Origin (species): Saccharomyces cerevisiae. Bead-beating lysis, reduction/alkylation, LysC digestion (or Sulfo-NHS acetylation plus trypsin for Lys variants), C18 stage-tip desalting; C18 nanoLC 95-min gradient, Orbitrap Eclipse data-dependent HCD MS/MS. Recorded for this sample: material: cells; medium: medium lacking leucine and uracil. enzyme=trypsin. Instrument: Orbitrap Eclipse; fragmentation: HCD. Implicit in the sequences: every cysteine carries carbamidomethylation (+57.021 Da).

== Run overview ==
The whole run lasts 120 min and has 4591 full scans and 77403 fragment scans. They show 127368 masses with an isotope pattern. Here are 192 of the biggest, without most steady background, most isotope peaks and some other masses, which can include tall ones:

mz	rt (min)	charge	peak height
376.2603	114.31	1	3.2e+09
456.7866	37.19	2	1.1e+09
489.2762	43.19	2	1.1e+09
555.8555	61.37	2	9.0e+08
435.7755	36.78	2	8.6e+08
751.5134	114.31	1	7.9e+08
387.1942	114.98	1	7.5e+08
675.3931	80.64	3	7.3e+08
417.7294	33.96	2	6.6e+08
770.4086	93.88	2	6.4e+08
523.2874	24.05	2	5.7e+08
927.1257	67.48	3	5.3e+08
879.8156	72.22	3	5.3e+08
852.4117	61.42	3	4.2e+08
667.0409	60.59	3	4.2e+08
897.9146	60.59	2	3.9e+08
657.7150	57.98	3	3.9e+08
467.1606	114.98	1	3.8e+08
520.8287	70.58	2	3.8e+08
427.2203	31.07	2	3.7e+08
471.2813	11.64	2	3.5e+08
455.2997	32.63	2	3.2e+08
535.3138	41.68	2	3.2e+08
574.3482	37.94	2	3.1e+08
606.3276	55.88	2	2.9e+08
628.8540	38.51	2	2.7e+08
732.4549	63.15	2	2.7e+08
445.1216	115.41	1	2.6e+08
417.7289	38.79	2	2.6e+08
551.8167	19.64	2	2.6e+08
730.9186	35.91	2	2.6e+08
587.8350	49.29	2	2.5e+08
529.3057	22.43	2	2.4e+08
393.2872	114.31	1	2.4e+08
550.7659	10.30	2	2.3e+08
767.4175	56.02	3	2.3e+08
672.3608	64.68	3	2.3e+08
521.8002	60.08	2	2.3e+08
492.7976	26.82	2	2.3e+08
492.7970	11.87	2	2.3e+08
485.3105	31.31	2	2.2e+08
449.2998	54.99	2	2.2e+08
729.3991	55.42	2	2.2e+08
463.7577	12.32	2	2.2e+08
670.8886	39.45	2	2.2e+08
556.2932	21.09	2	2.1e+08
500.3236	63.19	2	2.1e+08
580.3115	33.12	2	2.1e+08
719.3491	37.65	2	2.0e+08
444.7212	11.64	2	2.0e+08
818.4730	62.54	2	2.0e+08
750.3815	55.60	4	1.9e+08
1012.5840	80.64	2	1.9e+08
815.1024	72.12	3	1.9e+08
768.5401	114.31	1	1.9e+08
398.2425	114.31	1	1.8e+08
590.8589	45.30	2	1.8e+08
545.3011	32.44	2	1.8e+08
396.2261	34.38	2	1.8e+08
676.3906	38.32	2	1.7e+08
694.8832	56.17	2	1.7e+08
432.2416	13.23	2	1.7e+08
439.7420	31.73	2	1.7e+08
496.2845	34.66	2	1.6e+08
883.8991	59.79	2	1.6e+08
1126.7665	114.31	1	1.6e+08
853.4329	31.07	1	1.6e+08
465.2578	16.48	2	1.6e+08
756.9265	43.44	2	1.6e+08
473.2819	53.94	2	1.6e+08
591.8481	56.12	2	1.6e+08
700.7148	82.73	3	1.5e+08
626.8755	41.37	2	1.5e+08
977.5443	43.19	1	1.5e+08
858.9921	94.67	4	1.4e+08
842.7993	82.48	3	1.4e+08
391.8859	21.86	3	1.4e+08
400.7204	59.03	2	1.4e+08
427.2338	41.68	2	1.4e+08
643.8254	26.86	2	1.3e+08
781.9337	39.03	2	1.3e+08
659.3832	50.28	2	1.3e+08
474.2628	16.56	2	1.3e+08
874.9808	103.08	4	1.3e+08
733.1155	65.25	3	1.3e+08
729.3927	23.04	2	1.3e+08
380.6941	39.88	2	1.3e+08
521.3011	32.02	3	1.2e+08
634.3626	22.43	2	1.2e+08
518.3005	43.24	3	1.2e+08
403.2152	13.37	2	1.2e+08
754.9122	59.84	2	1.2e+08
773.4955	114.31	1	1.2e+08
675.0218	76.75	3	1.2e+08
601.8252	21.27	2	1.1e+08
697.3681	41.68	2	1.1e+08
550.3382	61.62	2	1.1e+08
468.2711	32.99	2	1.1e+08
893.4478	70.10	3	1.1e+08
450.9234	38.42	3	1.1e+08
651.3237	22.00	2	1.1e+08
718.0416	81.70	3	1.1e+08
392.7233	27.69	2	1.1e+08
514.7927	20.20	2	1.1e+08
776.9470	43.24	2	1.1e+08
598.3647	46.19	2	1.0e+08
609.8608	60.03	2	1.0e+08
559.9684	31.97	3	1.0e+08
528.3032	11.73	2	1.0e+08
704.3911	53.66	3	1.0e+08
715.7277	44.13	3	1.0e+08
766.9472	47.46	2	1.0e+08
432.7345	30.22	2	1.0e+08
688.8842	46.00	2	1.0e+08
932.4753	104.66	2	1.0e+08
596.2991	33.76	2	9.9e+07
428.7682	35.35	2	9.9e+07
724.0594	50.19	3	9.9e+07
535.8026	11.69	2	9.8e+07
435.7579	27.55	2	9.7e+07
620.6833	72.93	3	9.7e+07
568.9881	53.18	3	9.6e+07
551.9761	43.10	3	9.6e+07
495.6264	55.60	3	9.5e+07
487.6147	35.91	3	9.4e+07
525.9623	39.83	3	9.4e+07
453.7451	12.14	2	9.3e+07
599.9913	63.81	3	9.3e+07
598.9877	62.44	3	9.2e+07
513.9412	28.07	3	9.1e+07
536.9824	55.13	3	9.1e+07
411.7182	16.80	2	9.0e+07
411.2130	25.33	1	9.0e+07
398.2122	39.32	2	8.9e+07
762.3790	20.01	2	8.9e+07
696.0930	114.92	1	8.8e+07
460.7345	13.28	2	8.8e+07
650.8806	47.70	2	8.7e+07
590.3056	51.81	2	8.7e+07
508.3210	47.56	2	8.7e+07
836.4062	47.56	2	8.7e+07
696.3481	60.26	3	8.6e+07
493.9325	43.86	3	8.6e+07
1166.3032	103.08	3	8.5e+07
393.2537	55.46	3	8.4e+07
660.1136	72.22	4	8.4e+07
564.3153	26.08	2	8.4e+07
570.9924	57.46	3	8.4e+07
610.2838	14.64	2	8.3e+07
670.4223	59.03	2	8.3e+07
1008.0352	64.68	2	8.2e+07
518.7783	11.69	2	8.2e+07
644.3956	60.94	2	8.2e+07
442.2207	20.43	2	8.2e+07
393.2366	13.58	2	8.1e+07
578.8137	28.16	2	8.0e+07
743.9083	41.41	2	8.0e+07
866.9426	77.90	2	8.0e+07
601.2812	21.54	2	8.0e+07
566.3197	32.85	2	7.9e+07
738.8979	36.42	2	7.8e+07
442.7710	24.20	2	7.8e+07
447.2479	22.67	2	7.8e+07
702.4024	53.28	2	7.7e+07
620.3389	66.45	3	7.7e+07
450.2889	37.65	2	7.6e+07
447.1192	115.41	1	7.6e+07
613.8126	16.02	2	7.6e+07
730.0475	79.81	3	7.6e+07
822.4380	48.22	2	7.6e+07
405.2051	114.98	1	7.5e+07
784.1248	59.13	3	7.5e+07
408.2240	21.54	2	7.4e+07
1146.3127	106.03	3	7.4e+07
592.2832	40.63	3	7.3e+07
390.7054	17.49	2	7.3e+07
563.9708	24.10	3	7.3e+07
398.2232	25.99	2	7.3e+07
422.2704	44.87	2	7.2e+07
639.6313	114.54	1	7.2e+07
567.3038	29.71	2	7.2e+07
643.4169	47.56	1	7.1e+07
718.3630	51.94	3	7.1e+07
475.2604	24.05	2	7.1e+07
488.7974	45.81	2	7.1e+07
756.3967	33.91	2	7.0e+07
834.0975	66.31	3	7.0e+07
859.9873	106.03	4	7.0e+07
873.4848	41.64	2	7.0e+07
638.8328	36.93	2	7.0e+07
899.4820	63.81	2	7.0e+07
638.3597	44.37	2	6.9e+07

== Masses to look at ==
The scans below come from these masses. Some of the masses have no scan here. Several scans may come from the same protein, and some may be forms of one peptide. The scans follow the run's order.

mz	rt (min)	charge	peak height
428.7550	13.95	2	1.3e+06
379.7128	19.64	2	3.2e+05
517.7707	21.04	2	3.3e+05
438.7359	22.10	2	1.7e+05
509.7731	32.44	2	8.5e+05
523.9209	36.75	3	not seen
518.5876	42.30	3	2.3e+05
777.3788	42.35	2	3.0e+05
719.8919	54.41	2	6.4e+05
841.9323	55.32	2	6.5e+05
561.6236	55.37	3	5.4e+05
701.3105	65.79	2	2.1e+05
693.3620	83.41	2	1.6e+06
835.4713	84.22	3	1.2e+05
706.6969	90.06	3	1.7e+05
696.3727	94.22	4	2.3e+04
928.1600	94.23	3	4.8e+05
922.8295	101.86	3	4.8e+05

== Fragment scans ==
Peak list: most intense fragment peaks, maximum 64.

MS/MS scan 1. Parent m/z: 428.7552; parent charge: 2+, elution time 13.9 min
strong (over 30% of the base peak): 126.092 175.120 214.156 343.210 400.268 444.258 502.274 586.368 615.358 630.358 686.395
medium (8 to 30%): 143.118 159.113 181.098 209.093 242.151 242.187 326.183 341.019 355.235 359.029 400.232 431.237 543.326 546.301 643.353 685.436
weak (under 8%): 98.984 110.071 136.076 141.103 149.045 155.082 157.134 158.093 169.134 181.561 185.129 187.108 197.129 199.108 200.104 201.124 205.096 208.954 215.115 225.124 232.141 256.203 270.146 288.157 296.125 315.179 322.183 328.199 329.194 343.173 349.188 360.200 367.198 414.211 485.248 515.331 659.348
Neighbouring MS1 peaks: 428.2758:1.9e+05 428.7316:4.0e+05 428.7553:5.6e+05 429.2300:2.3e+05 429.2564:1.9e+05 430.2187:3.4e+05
Proposed peptide: K[+42.0106]ALAAQGR
Estimated confidence: fairly high, 90%
Runners-up: [+42.0106]-KALAAQGR (very low, 5%)
The fragments leave the site open.
From: General amino-acid permease GAP1 (GAP1, P19145)
Explained peaks, assuming the first:
126.09  imm K(ac)-NH3
143.12  a1
158.09  y1-NH3
175.12  y1
214.16  a2
215.12  y2-NH3
225.12  b2-NH3
232.14  y2
242.15  b2
343.17  y3-NH3
355.24  b3
360.20  y3
414.21  y4-NH3
431.24  y4
485.25  y5-NH3
502.27  y5
615.36  y6
686.40  y7
Probable second peptide in the scan: EPSVTPAR/2 at m/z 428.73, with y3 343.21, y4 444.26, y5 543.33, y6 630.36

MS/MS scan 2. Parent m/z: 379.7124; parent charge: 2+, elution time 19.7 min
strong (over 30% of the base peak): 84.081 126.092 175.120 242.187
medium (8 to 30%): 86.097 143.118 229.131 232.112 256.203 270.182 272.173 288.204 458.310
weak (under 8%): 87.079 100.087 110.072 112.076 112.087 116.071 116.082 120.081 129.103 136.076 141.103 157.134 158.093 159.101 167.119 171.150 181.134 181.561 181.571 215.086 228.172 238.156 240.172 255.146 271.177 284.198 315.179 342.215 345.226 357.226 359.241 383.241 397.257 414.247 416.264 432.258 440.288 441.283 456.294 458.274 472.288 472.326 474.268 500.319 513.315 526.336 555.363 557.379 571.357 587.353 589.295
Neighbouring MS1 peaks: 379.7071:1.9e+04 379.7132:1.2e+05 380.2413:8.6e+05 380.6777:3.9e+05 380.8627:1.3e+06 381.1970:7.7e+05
Proposed peptide: NGDIAIR
Estimated confidence: fairly high, 90%
Runners-up: none found
From: Lethal(2) giant larvae protein homolog SRO7 (SRO7, Q12038)
Explained peaks:
86.10  imm L/I
112.09  imm R-NH3
158.09  y1-NH3
175.12  y1
271.18  y2-NH3
288.20  y2
342.22  y3-NH3
359.24  y3
472.33  y4
587.35  y5

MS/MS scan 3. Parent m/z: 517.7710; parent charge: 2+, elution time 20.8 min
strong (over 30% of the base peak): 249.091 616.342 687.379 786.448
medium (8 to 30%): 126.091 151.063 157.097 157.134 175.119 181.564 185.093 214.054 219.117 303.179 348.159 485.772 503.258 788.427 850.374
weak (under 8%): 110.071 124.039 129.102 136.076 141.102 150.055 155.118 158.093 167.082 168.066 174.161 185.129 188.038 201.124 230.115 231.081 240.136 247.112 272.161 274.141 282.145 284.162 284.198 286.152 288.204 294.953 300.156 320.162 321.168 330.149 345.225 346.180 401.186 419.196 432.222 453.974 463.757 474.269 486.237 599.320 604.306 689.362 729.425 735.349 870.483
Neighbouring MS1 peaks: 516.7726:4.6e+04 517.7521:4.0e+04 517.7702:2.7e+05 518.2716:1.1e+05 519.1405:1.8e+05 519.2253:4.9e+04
Proposed peptide: TM[+15.9949]VALAEQR
Estimated confidence: high, 99%
Runners-up: none found
From: General amino-acid permease GAP1 (GAP1, P19145)
Explained peaks:
157.13  internal AL-CO
158.09  y1-NH3
175.12  y1
185.09  b2-CH4SO
185.13  internal AL
219.12  internal M[+15.9949]V-CO
231.08  b2-H2O
247.11  internal M[+15.9949]V
249.09  b2
284.16  b3-CH4SO
284.20  internal VAL
286.15  y2-NH3
303.18  y2
320.16  a3
330.15  b3-H2O
348.16  b3
401.19  b4-H2O
419.20  b4
432.22  y3
485.77  precursor-CH4SO 2+
503.26  y4
599.32  y5-NH3
616.34  y5
687.38  y6
786.45  y7

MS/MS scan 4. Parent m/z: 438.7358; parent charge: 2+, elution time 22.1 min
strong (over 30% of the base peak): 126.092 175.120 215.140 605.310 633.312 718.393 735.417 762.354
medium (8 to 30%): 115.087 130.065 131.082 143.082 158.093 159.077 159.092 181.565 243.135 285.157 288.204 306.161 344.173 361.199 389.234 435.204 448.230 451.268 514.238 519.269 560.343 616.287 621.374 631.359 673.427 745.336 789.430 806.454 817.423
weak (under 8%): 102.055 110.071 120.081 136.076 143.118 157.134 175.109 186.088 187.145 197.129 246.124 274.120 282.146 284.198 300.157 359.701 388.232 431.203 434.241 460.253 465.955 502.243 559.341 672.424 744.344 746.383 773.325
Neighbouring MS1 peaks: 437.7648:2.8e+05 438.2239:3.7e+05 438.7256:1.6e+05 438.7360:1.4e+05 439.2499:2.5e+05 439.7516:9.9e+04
Proposed peptide: SAIK[+42.0106]EMR
Estimated confidence: high, 99%
Runners-up: none found
From: Lethal(2) giant larvae protein homolog SRO7 (SRO7, Q12038)
Explained peaks:
102.06  imm E
126.09  imm K(ac)-NH3
131.08  a2
143.12  imm K(ac)
158.09  y1-NH3
159.08  b2
175.12  y1
306.16  y2
359.70  y5 2+
435.20  y3
605.31  y4
718.39  y5
789.43  y6

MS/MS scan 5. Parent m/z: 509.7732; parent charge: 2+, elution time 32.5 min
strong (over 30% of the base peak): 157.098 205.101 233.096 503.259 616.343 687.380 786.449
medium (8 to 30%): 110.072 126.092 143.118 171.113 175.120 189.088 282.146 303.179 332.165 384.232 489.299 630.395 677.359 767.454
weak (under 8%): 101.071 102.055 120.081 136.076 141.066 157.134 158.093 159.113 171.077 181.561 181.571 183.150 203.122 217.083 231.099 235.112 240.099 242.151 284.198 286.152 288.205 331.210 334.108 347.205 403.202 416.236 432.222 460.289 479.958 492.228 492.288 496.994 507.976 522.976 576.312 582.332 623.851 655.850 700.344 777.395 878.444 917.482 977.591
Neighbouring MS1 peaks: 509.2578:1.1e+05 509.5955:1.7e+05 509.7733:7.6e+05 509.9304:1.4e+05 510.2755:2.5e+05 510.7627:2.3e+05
Compared with scan 3, this peptide measures about 16.00 Da lighter. The peaks in common include scan 3's y1, y2, y3, y4, y5, y6 and y7. Shifted by that mass: that scan's b2 to 233.10, b3 to 332.17, b4 to 403.20.
Proposed peptide: TMVALAEQR
Estimated confidence: high, 99%
Runners-up: none found
From: General amino-acid permease GAP1 (GAP1, P19145)
Explained peaks:
101.07  imm Q
102.06  imm E
143.12  internal VA-CO
158.09  y1-NH3
171.11  internal VA
175.12  y1
205.10  a2
233.10  b2
284.20  internal VAL
286.15  y2-NH3
303.18  y2
332.17  b3
403.20  b4
432.22  y3
503.26  y4
616.34  y5
687.38  y6
786.45  y7
917.48  y8

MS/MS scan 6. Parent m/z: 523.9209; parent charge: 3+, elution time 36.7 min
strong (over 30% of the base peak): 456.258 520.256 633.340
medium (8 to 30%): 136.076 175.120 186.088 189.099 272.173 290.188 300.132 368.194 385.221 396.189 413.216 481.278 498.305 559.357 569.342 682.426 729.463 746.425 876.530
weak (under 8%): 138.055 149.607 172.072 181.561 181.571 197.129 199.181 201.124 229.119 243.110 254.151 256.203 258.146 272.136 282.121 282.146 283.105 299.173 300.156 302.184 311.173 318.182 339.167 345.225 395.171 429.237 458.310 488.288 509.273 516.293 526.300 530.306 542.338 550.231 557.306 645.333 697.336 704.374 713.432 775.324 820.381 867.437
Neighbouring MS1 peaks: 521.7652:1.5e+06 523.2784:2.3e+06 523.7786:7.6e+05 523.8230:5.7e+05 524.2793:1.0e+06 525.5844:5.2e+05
Proposed peptide: AM[+15.9949]EQGK[+42.0106]YFK[+42.0106]DPR
Estimated confidence: very low, 35%
Runners-up: none found
From: 2-methoxy-6-polyprenyl-1,4-benzoquinol methylase, mitochondrial (COQ5, P49017), if the peptide is right
Explained peaks:
136.08  imm Y
175.12  y1
272.17  y2
557.31  y4
704.37  y5
867.44  y6

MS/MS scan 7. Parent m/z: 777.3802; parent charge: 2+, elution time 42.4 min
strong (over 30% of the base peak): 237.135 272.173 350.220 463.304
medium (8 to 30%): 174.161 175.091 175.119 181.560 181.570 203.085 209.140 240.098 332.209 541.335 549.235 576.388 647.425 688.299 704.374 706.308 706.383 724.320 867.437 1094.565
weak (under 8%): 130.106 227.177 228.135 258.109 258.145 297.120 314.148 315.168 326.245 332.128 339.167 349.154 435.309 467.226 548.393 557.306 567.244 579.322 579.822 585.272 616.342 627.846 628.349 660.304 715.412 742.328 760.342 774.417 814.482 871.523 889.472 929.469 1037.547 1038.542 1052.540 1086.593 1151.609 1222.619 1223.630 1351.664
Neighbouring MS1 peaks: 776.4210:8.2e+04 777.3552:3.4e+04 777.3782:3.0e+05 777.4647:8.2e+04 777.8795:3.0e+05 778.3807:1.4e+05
Proposed peptide: AMEQGK[+42.0106]YFK[+42.0106]DPR
Estimated confidence: fairly high, 90%
Runners-up: none found
From: 2-methoxy-6-polyprenyl-1,4-benzoquinol methylase, mitochondrial (COQ5, P49017)
Explained peaks:
175.09  a2
175.12  y1
203.09  b2
272.17  y2
332.13  b3
557.31  y4
704.37  y5
867.44  y6
1037.55  y7
1038.54  y7 13C
1094.57  y8
1222.62  y9
1223.63  y9 13C
1351.66  y10

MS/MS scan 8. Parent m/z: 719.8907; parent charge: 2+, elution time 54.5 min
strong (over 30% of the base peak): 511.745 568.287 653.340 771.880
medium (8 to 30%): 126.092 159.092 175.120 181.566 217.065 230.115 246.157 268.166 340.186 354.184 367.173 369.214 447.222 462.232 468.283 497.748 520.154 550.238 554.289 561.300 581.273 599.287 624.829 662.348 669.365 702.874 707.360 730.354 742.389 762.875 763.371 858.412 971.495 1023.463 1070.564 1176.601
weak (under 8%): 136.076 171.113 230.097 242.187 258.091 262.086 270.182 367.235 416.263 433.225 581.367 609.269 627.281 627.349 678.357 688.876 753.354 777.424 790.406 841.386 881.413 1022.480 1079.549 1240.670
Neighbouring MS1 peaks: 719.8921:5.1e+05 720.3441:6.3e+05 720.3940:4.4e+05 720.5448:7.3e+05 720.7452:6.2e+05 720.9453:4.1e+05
Proposed peptide: TPK[+42.0106]VIQSLYHPN
Estimated confidence: high, 99%
Runners-up: none found
From: Lethal(2) giant larvae protein homolog SRO7 (SRO7, Q12038) (or a close relative)
Explained peaks:
126.09  imm K(ac)-NH3
136.08  imm Y
171.11  a2
230.12  y2
367.17  y3
369.21  b3
468.28  b4
581.37  b5
669.37  y11 2+
730.35  y6
841.39  y7-NH3
858.41  y7
971.50  y8
1070.56  y9
1240.67  y10

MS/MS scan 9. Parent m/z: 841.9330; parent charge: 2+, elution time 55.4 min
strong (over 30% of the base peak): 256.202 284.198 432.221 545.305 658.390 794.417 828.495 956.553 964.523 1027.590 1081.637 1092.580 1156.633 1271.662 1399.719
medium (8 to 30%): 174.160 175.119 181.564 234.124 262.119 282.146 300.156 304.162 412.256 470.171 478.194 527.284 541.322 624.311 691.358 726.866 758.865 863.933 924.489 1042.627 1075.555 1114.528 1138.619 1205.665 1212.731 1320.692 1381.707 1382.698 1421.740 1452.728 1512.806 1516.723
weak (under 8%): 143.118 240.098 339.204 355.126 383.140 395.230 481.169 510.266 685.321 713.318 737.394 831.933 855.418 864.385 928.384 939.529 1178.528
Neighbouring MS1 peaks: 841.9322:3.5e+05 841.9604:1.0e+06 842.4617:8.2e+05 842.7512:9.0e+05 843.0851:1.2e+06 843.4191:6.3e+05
Proposed peptide: NFTDIQK[+42.0106]GLNTAYR
Estimated confidence: high, 99%
Runners-up: none found
From: 2-methoxy-6-polyprenyl-1,4-benzoquinol methylase, mitochondrial (COQ5, P49017)
Explained peaks:
143.12  imm K(ac)
175.12  y1
234.12  a2
262.12  b2
412.26  internal IQK[+42.0106]
478.19  b4
510.27  y4
527.28  internal DIQK[+42.0106]
624.31  y5
737.39  y6
794.42  y7
964.52  y8
1075.56  y9-NH3
1092.58  y9
1205.67  y10
1320.69  y11
1421.74  y12

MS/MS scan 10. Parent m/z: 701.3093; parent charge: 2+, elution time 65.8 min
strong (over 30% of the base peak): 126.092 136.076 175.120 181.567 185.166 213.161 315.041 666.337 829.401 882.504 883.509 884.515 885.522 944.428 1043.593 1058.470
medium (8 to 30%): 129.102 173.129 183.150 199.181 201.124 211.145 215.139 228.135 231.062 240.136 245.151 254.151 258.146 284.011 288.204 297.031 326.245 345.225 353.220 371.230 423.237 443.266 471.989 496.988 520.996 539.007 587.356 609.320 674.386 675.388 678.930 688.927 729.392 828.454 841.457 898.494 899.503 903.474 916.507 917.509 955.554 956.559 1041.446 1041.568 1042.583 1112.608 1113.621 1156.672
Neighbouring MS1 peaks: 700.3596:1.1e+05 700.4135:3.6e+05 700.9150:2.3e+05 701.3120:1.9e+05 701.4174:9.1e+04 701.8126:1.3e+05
Proposed peptide: DDLNDYGWFTR
Estimated confidence: high, 99%
Runners-up: none found
From: Transcription factor tau 60 kDa subunit (TFC8, Q12308)
Explained peaks:
136.08  imm Y
175.12  y1
231.06  b2
423.24  y3
609.32  y4
666.34  y5
829.40  y6
944.43  y7
1041.45  y8-NH3
1058.47  y8

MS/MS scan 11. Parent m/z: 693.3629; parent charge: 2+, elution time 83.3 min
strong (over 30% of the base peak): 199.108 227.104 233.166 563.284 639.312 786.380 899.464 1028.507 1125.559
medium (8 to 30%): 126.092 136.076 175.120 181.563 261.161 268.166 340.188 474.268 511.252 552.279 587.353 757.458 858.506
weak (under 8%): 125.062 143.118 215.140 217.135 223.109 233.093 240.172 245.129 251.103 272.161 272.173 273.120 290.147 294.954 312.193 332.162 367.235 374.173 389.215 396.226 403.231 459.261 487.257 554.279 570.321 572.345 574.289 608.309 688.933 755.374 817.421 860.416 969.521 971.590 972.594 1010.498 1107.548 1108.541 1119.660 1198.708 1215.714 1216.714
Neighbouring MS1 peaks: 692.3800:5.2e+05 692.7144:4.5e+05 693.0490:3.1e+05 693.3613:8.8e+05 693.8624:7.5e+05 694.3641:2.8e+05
Proposed peptide: FLPEIFSYVDR
Estimated confidence: high, 99%
Runners-up: none found
From: General amino-acid permease GAP1 (GAP1, P19145)
Explained peaks:
136.08  imm Y
175.12  y1
199.11  internal PE-CO
223.11  internal SY-CO
227.10  internal PE
233.09  internal SY-H2O
233.17  a2
251.10  internal SY
261.16  b2
273.12  y2-NH3
290.15  y2
340.19  internal LPE
389.22  y3
459.26  a4
487.26  b4
552.28  y4
554.28  y9-H2O 2+
563.28  y9 2+
574.29  internal PEIFS
639.31  y5
786.38  y6
899.46  y7
1010.50  y8-H2O
1028.51  y8
1107.55  y9-H2O
1108.54  y9-NH3
1125.56  y9

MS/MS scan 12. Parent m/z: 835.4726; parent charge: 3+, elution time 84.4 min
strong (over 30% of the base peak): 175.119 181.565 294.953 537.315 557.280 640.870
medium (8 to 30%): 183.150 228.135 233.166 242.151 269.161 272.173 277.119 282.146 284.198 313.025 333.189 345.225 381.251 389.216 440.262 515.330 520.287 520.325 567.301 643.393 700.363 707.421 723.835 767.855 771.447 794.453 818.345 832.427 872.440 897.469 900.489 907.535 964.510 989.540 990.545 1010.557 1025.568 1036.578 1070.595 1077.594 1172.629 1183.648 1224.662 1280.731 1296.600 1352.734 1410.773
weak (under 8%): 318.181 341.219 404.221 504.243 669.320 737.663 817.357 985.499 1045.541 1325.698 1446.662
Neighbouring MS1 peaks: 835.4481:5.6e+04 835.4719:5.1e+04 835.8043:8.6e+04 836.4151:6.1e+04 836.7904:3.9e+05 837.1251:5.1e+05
Proposed peptide: none found

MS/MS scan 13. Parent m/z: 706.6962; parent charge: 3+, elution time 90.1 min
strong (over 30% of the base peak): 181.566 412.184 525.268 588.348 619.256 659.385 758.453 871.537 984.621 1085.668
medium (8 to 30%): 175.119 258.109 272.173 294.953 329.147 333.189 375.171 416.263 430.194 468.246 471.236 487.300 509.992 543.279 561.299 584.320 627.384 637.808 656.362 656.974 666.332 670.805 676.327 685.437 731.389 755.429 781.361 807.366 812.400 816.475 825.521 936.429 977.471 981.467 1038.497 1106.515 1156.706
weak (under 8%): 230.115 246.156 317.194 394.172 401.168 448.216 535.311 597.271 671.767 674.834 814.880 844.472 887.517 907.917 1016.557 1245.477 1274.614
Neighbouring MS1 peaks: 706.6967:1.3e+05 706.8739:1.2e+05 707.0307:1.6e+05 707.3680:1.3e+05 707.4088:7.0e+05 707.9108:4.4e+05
Proposed peptide: NWK[+42.0106]LFIPAEK[+42.0106]MDIDTGR
Estimated confidence: fairly high, 90%
Runners-up: none found
From: General amino-acid permease GAP1 (GAP1, P19145)
Explained peaks:
175.12  y1
333.19  y3
448.22  y4
471.24  b3
561.30  y5
584.32  b4
637.81  y11 2+
656.36  b10 2+
676.33  y6
731.39  b5
807.37  y7
816.48  a6
844.47  b6
977.47  y8
1106.52  y9
1274.61  y11

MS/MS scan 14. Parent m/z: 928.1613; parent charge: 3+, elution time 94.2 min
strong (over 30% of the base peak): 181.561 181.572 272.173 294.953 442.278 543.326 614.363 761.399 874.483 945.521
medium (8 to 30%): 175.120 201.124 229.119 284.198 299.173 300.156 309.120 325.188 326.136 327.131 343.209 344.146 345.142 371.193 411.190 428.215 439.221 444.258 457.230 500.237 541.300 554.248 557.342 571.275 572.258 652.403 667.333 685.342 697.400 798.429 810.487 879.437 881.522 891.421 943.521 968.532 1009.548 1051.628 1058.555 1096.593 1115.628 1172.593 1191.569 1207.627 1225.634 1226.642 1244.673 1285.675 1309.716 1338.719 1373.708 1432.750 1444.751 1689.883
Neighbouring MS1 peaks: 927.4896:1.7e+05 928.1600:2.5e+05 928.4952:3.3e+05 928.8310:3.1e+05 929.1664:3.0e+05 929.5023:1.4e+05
Proposed peptide: EVDLDLLK[+42.0106]QEIAEEK[+42.0106]AIM[+15.9949]ATK[+42.0106]PR
Estimated confidence: fairly high, 90%
Runners-up: none found
From: General amino-acid permease GAP1 (GAP1, P19145)
Explained peaks:
175.12  y1
201.12  a2
229.12  b2
272.17  y2
284.20  internal LK[+42.0106]
299.17  y5-NH3 2+
300.16  internal EK[+42.0106]
326.14  b3-H2O
344.15  b3
371.19  internal QEI
428.22  internal K[+42.0106]QE
439.22  b4-H2O
442.28  y3
457.23  b4
500.24  internal AEEK[+42.0106]
541.30  internal LK[+42.0106]QE
543.33  y4
554.25  b5-H2O
572.26  b5
614.36  y5
667.33  b6-H2O
685.34  b6
697.40  y6-CH4SO
761.40  y6
798.43  b7
810.49  y7-CH4SO
874.48  y7
881.52  y8-CH4SO
945.52  y8
968.53  b8
1051.63  y9-CH4SO
1096.59  b9
1115.63  y9
1207.63  b10-H2O
1225.63  b10
1226.64  b10 13C
1244.67  y10
1309.72  y11-CH4SO
1338.72  b11
1373.71  y11
1444.75  y12

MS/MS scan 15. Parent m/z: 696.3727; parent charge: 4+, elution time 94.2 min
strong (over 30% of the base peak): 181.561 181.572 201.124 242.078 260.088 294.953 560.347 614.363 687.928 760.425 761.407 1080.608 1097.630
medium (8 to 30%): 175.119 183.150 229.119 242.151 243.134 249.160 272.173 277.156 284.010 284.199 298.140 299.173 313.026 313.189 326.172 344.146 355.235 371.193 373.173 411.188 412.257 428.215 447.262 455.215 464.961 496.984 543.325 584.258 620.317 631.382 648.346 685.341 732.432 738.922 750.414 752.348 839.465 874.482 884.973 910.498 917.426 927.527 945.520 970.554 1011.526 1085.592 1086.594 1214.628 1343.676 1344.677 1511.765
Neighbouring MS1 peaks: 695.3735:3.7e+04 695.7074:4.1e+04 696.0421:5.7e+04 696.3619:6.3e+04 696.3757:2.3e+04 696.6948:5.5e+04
Proposed peptide: EVDLDLLK[+42.0106]QEIAEEK[+42.0106]AIM[+15.9949]ATK[+42.0106]PR
Estimated confidence: very low, 30%
Runners-up: none found
From: General amino-acid permease GAP1 (GAP1, P19145), if the peptide is right
Explained peaks:
175.12  y1
201.12  a2
229.12  b2
272.17  y2
299.17  y5-NH3 2+
344.15  b3
355.24  internal K[+42.0106]AI
371.19  internal QEI
412.26  internal LK[+42.0106]Q
428.22  internal K[+42.0106]QE
543.33  y4
614.36  y5
685.34  b6
874.48  y7
945.52  y8

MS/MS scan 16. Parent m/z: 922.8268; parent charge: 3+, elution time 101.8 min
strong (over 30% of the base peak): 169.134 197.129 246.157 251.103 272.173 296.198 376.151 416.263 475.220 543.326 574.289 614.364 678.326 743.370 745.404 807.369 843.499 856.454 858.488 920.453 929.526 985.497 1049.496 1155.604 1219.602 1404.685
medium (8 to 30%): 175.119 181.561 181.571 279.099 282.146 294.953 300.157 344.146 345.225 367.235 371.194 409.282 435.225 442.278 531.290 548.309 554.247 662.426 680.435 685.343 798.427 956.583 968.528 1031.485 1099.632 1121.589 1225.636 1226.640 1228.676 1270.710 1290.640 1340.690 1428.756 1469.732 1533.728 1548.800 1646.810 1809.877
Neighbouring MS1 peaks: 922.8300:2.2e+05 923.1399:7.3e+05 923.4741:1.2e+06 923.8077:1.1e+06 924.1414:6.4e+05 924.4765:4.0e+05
Compared with scan 14, this peptide measures about 16.00 Da lighter. The peaks in common include scan 14's b7, b8, b10, y1, y2, y3, y4 and y5. Moved by the same mass: that scan's y6 to 745.40, y7 to 858.49, y8 to 929.53, y9 to 1099.63, y10 to 1228.68.
Proposed peptide: EVDLDLLK[+42.0106]QEIAEEK[+42.0106]AIMATK[+42.0106]PR
Estimated confidence: fairly high, 90%
Runners-up: none found
From: General amino-acid permease GAP1 (GAP1, P19145)
Explained peaks:
175.12  y1
272.17  y2
344.15  b3
371.19  internal QEI
442.28  y3
543.33  y4
554.25  b5-H2O
614.36  y5
685.34  b6
745.40  y6
798.43  b7
858.49  y7
929.53  y8
968.53  b8
1099.63  y9
1225.64  b10
1226.64  b10 13C
1228.68  y10
1340.69  y11-NH3
1428.76  y12

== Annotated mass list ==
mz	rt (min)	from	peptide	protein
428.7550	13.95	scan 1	K[+42.0106]ALAAQGR (site uncertain)	GAP1
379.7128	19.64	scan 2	NGDIAIR	SRO7
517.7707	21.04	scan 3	TM[+15.9949]VALAEQR	GAP1
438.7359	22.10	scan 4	SAIK[+42.0106]EMR	SRO7
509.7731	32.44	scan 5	TMVALAEQR	GAP1
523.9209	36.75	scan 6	AM[+15.9949]EQGK[+42.0106]YFK[+42.0106]DPR (only a guess)	COQ5, if the peptide is right
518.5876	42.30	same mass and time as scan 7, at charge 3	AMEQGK[+42.0106]YFK[+42.0106]DPR	COQ5
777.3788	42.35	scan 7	AMEQGK[+42.0106]YFK[+42.0106]DPR	COQ5
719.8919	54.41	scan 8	TPK[+42.0106]VIQSLYHPN	SRO7 (or a close relative)
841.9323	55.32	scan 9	NFTDIQK[+42.0106]GLNTAYR	COQ5
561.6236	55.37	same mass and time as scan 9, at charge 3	NFTDIQK[+42.0106]GLNTAYR	COQ5
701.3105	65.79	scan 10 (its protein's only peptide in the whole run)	DDLNDYGWFTR	TFC8 (rests on one peptide)
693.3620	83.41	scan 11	FLPEIFSYVDR	GAP1
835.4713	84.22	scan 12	unknown	-
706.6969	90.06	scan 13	NWK[+42.0106]LFIPAEK[+42.0106]MDIDTGR	GAP1
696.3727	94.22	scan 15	EVDLDLLK[+42.0106]QEIAEEK[+42.0106]AIM[+15.9949]ATK[+42.0106]PR (only a guess)	GAP1, if the peptide is right
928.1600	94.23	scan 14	EVDLDLLK[+42.0106]QEIAEEK[+42.0106]AIM[+15.9949]ATK[+42.0106]PR	GAP1
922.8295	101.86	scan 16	EVDLDLLK[+42.0106]QEIAEEK[+42.0106]AIMATK[+42.0106]PR	GAP1

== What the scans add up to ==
- Scans 1, 3, 5, 11, 13, 14 and 16: 5 peptides of General amino-acid permease GAP1 (GAP1, P19145). These scans cover residues 400-419, 476-483, 553-569 and 571-593 of its 602 residues. Scan 15 may belong here too.
- Scans 2, 4 and 8: 3 peptides of Lethal(2) giant larvae protein homolog SRO7 (SRO7, Q12038). These scans cover residues 119-125, 271-282 and 869-875 of its 1033 residues. 1 of the peptides could also come from a close relative.
- Scans 7 and 9: 2 peptides of 2-methoxy-6-polyprenyl-1,4-benzoquinol methylase, mitochondrial (COQ5, P49017). These scans cover residues 161-172 and 202-215 of its 307 residues. Scan 6 may belong here too.